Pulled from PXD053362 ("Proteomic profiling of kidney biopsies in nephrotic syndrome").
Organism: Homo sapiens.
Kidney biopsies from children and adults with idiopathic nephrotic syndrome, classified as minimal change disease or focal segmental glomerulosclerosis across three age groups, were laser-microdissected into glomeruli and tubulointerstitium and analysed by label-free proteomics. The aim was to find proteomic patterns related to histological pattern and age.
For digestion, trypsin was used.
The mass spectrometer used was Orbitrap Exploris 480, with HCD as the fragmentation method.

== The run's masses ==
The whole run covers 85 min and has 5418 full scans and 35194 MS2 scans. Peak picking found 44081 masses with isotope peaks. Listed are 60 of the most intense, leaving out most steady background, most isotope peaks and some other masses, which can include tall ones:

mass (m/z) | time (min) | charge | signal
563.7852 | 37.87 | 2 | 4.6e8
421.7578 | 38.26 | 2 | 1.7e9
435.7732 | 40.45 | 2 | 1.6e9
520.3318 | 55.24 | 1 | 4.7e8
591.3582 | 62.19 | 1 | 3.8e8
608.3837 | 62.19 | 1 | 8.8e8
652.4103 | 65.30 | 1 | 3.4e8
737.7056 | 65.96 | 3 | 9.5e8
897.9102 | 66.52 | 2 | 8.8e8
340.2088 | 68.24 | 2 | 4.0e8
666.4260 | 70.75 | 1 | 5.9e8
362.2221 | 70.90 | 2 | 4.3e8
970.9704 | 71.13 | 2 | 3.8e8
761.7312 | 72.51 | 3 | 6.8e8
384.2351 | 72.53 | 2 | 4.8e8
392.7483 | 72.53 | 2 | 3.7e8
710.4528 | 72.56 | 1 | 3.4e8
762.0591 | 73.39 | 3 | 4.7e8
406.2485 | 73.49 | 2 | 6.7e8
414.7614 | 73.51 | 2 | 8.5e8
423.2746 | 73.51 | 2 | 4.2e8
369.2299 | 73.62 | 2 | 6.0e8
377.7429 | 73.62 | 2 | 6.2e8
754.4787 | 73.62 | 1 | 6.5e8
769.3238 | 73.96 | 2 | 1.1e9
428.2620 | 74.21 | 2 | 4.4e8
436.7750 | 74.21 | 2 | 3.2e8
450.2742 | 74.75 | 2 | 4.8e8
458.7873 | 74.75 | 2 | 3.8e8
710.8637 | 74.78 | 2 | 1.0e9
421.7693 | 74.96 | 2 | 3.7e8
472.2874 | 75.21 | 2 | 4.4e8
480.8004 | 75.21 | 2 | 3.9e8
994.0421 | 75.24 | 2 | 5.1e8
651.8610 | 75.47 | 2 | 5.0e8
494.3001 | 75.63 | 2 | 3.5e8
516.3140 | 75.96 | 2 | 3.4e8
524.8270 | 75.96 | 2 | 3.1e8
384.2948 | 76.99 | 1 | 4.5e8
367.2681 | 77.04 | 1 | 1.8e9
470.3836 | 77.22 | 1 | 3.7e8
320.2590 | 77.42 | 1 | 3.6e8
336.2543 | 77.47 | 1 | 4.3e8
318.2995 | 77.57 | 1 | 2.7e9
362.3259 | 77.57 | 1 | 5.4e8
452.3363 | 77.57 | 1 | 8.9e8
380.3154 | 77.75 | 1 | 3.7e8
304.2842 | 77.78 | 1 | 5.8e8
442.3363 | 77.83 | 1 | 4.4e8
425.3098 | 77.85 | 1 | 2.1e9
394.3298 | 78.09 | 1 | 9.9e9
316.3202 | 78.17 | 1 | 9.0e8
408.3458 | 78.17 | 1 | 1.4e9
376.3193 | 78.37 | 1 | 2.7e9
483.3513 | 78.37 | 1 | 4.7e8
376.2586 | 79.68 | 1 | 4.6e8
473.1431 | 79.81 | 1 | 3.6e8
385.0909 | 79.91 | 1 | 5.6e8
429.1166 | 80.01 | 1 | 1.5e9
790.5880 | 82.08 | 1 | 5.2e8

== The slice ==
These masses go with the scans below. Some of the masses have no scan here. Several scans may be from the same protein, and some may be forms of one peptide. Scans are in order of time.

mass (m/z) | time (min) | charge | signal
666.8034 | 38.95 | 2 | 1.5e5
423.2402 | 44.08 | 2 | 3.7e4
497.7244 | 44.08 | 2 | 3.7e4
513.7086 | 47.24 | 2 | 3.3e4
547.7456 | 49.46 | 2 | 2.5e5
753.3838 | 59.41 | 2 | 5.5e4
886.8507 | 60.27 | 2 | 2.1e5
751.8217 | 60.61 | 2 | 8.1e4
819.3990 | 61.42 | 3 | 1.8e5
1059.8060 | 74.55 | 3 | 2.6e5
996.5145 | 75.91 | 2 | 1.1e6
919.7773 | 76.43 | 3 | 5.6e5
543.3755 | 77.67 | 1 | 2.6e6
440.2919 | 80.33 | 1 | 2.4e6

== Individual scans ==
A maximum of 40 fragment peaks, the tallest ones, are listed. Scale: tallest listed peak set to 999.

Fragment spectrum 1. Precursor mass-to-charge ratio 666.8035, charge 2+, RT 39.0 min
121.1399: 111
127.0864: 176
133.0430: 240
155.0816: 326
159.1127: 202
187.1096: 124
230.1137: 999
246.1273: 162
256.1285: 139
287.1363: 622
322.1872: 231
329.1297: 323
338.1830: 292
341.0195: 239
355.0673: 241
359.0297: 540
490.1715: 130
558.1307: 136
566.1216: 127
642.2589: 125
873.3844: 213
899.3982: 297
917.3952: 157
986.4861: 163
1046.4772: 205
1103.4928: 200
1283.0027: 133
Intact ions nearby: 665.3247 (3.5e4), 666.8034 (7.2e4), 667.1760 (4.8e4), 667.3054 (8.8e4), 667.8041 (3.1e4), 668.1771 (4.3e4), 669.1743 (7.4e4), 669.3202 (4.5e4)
Labelled peaks: y2 +PN at 230.1137 | y3 +G at 287.1363 | y9 at 873.3844 | y10 +I at 986.4861 | b2 +VS at 187.1096 | b9 at 899.3982 | b10 +F at 1046.4772 | b11 +G at 1103.4928 | b3-H2O at 329.1297 | a2 at 159.1127 | int(GP-CO) at 127.0864 | int(GP) at 155.0816 | immonium C(cam) at 133.0430
Interpretation: VSC[Carbamidomethyl]ISSHGAFGPN (firm)

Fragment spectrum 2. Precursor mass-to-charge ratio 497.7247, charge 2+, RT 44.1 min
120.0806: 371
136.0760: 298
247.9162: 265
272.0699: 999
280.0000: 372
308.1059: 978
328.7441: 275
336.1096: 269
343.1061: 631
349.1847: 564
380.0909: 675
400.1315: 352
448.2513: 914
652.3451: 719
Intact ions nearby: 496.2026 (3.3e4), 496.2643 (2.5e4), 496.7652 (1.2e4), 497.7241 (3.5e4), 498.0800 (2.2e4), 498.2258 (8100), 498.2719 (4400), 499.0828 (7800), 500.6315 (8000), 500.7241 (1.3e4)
Labelled peaks: y3 +SSR at 349.1847 | y4 +V at 448.2513 | y6 +GF at 652.3451 | b2 +C[Carbamidomethyl]Q[Ammonia-loss] at 272.0699 | b3 +A at 343.1061 | b4 +G at 400.1315 | immonium F at 120.0806
Interpretation: C[Carbamidomethyl]Q[Ammonia-loss]AGFVSSR (fair)

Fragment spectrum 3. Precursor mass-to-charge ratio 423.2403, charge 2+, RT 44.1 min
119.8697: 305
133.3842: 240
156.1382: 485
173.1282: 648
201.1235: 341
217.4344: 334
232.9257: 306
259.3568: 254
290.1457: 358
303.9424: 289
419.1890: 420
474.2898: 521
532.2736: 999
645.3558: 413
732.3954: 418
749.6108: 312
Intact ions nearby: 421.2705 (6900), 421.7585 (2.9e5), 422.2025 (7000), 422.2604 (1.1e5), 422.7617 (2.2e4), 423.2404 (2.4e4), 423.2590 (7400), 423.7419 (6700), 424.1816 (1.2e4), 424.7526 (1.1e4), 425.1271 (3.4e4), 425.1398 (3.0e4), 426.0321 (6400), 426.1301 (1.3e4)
Labelled peaks: y2 +N[Deamidated]R at 290.1457 | y3 +E at 419.1890 | y4 +L at 532.2736 | y5 +I at 645.3558 | y6 +S at 732.3954 | b2 +LS at 201.1235 | a2 at 173.1282
Interpretation: LSILEN[Deamidated]R (firm)

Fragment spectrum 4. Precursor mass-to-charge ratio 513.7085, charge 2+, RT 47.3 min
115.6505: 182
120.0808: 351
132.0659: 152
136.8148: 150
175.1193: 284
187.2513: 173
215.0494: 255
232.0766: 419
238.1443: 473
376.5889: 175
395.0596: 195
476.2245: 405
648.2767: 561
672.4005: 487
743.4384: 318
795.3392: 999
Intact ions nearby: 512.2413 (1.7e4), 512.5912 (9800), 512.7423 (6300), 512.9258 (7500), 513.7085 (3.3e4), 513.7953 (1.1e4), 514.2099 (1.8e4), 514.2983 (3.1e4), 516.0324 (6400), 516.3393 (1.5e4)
Labelled peaks: y1 +R at 175.1193 | y3 +WD at 476.2245 | y5 +GD at 648.2767 | y6 +F at 795.3392 | b2 +AC[Carbamidomethyl] at 232.0766 | immonium F at 120.0808
Interpretation: AC[Carbamidomethyl]FGDWDR (firm)

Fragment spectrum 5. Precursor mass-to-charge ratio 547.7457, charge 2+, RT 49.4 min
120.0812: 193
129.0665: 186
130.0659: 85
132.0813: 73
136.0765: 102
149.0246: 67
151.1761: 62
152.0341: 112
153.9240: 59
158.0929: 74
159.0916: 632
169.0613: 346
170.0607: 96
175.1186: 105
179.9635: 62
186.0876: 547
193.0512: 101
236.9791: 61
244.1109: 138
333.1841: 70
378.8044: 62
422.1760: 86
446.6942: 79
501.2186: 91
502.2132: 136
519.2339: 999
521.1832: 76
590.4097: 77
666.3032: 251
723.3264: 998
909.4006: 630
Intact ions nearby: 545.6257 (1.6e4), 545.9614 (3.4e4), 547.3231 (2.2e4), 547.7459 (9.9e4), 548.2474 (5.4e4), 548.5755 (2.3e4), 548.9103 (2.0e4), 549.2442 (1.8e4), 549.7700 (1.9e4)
Labelled peaks: y1 +R at 175.1186 | y3 +SC[Carbamidomethyl] at 422.1760 | y4 +P at 519.2339 | y5 +F at 666.3032 | y6 +G at 723.3264 | y7 +W at 909.4006 | b2 +GQ at 186.0876 | y4-H2O at 501.2186 | y4-NH3 at 502.2132 | y7-NH3++ at 446.6942 | b2-NH3 at 169.0613 | a2 at 158.0929 | immonium F at 120.0812 | immonium W at 159.0916
Interpretation: GQWGFPSC[Carbamidomethyl]R (firm)

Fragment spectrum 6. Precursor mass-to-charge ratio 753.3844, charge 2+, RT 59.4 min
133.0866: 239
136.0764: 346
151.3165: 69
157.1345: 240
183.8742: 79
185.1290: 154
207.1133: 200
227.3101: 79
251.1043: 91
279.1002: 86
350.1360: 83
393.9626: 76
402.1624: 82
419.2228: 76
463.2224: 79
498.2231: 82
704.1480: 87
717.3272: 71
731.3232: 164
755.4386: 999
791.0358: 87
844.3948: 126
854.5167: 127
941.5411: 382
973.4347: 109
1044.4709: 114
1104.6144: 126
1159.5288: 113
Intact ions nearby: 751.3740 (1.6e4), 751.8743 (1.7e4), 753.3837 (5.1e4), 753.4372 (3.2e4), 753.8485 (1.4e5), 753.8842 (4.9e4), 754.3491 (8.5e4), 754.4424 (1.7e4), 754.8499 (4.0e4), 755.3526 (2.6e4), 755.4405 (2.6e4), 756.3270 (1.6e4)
Labelled peaks: y7 at 755.4386 | y8 +V at 854.5167 | y9 +S at 941.5411 | y10 +Y at 1104.6144 | b5 at 402.1624 | int(YS) at 251.1043 | immonium Y at 136.0764
Interpretation: GGADTYSVPSVLSPR (good)

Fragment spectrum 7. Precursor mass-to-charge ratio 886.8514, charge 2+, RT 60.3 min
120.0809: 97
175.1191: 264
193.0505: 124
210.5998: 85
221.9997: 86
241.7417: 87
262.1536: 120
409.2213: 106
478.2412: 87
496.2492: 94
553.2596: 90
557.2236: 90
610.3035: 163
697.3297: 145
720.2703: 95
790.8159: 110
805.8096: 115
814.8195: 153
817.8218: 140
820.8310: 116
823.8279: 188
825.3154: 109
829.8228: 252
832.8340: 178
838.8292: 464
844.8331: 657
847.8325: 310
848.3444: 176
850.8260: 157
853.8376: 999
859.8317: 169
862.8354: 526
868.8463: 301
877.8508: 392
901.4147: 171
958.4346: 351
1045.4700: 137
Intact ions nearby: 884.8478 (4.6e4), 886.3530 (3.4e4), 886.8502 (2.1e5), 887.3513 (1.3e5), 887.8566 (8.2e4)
Labelled peaks: nothing assigned
Interpretation: unknown

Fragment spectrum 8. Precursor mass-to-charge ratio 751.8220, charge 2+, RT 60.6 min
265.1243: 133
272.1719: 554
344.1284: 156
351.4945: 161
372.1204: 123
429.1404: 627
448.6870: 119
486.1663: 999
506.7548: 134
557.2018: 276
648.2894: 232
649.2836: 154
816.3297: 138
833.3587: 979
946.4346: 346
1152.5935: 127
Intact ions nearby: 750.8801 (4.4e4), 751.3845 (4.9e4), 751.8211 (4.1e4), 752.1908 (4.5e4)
Labelled peaks: y2 +PR at 272.1719 | y5 +SC[Carbamidomethyl]E at 648.2894 | y7 +GQ at 833.3587 | y8 +L at 946.4346 | b3 +C[Pyro-carbamidomethyl]DI at 372.1204 | b4 +G at 429.1404 | b5 +G at 486.1663 | b6 +A at 557.2018 | y7-NH3 at 816.3297 | a3 at 344.1284
Interpretation: C[Pyro-carbamidomethyl]DIGGALGQSC[Carbamidomethyl]EPR (fair)

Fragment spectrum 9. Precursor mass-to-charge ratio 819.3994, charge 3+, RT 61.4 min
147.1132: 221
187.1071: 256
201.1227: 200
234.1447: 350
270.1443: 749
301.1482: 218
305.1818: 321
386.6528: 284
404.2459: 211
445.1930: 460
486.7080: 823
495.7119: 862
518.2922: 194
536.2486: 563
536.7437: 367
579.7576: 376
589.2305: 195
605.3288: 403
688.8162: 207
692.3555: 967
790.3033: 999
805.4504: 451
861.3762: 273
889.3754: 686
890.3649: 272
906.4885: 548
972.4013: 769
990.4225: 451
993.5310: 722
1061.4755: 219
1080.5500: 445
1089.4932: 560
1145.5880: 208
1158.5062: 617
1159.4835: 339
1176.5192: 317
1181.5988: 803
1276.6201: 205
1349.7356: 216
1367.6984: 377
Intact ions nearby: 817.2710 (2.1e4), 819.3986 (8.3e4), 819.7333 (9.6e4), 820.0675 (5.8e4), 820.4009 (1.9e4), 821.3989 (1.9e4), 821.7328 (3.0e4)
Labelled peaks: y1 +K at 147.1132 | y2 +S at 234.1447 | y3 +A at 305.1818 | y4 +V at 404.2459 | y5 +N at 518.2922 | y6 +S at 605.3288 | y7 +S at 692.3555 | y8 +I at 805.4504 | y9 +T at 906.4885 | y10 +S at 993.5310 | y11 +S at 1080.5500 | y12 +T at 1181.5988 | y14 +SV at 1367.6984 | b6 at 589.2305 | b8 +SN at 790.3033 | b9 +V at 889.3754 | b10 +T at 990.4225 | b11 +V at 1089.4932 | b12 +S at 1176.5192 | b10-H2O at 972.4013 | b12-H2O at 1158.5062 | b12-NH3 at 1159.4835 | a9 at 861.3762 | int(VS) at 187.1071 | int(LS) at 201.1227 | int(SNV) at 301.1482
Interpretation: M[Oxidation]SGD[Dehydrated]LSSNVTVSVTSSTISSNVASK (speculative) or M[Oxidation]S[Dehydrated]GDLSSNVTVSVTSSTISSNVASK (speculative) or M[Oxidation]SGDLS[Dehydrated]SNVTVSVTSSTISSNVASK (speculative) or M[Oxidation]SGDLSS[Dehydrated]NVTVSVTSSTISSNVASK (speculative)
The peaks do not settle the modification site.

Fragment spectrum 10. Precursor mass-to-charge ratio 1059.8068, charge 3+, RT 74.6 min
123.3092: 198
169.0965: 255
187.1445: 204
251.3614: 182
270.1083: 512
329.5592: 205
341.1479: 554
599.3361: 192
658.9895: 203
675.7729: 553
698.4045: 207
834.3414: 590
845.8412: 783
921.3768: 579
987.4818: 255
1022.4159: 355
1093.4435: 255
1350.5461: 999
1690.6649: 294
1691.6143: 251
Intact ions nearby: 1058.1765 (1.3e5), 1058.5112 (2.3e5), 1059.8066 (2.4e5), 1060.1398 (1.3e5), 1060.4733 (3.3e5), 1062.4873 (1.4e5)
Labelled peaks: y8 at 834.3414 | y9 +S at 921.3768 | y10 +T at 1022.4159 | y11 +A at 1093.4435 | y13 +PC[Carbamidomethyl] at 1350.5461 | y13++ at 675.7729 | y17 at 1690.6649 | y17++ at 845.8412 | b9 at 987.4818 | a2 at 187.1445 | int(AP) at 169.0965 | int(PGD) at 270.1083 | int(APGD) at 341.1479
Interpretation: TLSLTDINELVC[Carbamidomethyl]GAPGDAPC[Carbamidomethyl]ATSPC[Carbamidomethyl]GGAGC[Carbamidomethyl]R (tentative)

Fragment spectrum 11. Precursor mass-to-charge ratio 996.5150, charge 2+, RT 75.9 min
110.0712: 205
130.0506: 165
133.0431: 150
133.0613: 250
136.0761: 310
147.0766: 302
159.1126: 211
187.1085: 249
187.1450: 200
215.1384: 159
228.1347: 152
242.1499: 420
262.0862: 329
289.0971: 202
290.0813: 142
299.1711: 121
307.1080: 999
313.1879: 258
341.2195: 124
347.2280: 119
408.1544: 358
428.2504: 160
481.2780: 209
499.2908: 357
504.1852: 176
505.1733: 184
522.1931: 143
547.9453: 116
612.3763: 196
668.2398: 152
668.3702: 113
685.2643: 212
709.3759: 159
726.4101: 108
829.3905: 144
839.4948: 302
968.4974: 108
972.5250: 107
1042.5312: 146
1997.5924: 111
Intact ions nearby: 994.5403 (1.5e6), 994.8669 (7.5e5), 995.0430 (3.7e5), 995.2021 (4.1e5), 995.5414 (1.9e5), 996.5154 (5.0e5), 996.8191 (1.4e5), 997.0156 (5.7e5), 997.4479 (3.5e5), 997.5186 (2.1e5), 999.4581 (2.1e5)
Labelled peaks: y1 +Q at 147.0766 | y2 +C[Carbamidomethyl] at 307.1080 | y3 +T at 408.1544 | y4 +N at 522.1931 | y5 +Y at 685.2643 | b2 +SV at 187.1085 | b4 +LQ at 428.2504 | b5 +A at 499.2908 | b6 +I at 612.3763 | b7 +N at 726.4101 | b8 +L at 839.4948 | y1-NH3 at 130.0506 | y2-H2O at 289.0971 | y2-NH3 at 290.0813 | y4-H2O at 504.1852 | y4-NH3 at 505.1733 | y5-NH3 at 668.2398 | b5-H2O at 481.2780 | b7-NH3 at 709.3759 | a2 at 159.1126 | int(IN) at 228.1347 | int(LQ) at 242.1499 | int(TC[Carbamidomethyl]) at 262.0862 | int(AIN) at 299.1711 | int(LQA) at 313.1879 | int(VLQ) at 341.2195 | immonium C(cam) at 133.0431 | immonium Y at 136.0761
Interpretation: SVLQAINLQVQIYNTC[Carbamidomethyl]Q (firm)

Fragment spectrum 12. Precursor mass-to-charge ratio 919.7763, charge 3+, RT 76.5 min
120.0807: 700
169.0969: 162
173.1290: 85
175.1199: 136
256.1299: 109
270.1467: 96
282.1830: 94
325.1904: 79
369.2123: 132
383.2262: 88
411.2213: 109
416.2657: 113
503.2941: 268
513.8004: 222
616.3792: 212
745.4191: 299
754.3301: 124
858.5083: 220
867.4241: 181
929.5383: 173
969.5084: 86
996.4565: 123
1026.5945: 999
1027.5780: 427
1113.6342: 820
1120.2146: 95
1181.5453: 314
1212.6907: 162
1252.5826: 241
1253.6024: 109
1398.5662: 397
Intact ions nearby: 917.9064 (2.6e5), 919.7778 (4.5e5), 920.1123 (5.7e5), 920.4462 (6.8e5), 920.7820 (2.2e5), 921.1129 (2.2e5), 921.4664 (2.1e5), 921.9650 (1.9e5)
Labelled peaks: y1 +R at 175.1199 | y4 +GAL at 416.2657 | y5 +S at 503.2941 | y6 +L at 616.3792 | y7 +E at 745.4191 | y8 +L at 858.5083 | y9 +A at 929.5383 | y10 +P at 1026.5945 | y10++ at 513.8004 | y11 +S at 1113.6342 | y12 +V at 1212.6907 | b8 at 754.3301 | b9 +L at 867.4241 | b10 +E at 996.4565 | b14 at 1398.5662 | int(PA) at 169.0969 | int(SPA) at 256.1299 | int(PAL) at 282.1830 | int(SPAL) at 369.2123 | int(PALE) at 411.2213 | immonium F at 120.0807
Interpretation: GPGQGDLELEDGDDFVSPALELSGALR (firm)

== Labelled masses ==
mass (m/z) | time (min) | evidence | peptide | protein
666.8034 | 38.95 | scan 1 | VSC[Carbamidomethyl]ISSHGAFGPN | LAMA5
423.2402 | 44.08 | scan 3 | LSILEN[Deamidated]R | LAMA5
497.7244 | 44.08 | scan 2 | C[Carbamidomethyl]Q[Ammonia-loss]AGFVSSR (uncertain) | LAMA5, if the peptide is right
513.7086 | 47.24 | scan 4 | AC[Carbamidomethyl]FGDWDR | LAMB2
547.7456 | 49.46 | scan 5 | GQWGFPSC[Carbamidomethyl]R | LAMB2
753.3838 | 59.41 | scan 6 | GGADTYSVPSVLSPR | NID1
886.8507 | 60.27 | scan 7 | unassigned | -
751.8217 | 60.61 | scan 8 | C[Pyro-carbamidomethyl]DIGGALGQSC[Carbamidomethyl]EPR (uncertain) | LAMA5, if the peptide is right
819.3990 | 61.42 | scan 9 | M[Oxidation]SGD[Dehydrated]LSSNVTVSVTSSTISSNVASK (site uncertain) | KRT2 (or a close relative), a contaminant
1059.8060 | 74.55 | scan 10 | TLSLTDINELVC[Carbamidomethyl]GAPGDAPC[Carbamidomethyl]ATSPC[Carbamidomethyl]GGAGC[Carbamidomethyl]R (uncertain) | LAMB2, if the peptide is right
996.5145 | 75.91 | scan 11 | SVLQAINLQVQIYNTC[Carbamidomethyl]Q | LAMB2
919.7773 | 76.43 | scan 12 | GPGQGDLELEDGDDFVSPALELSGALR | NID1
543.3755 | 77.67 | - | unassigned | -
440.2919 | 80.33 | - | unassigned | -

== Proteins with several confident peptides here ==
- Scans 1 and 3: 2 peptides of Laminin subunit alpha-5 (LAMA5, O15230). These scans cover residues 1204-1216 and 2697-2703 of its 3695 residues. Scans 2 and 8 may belong here too.
- Scans 4, 5 and 11: 3 peptides of Laminin subunit beta-2 (LAMB2, P55268). These scans cover residues 867-875, 1192-1199 and 1782-1798 of its 1798 residues. Scan 10 may belong here too.
- Scans 6 and 12: 2 peptides of Nidogen-1 (NID1, P14543). These scans cover residues 38-64 and 321-335 of its 1247 residues.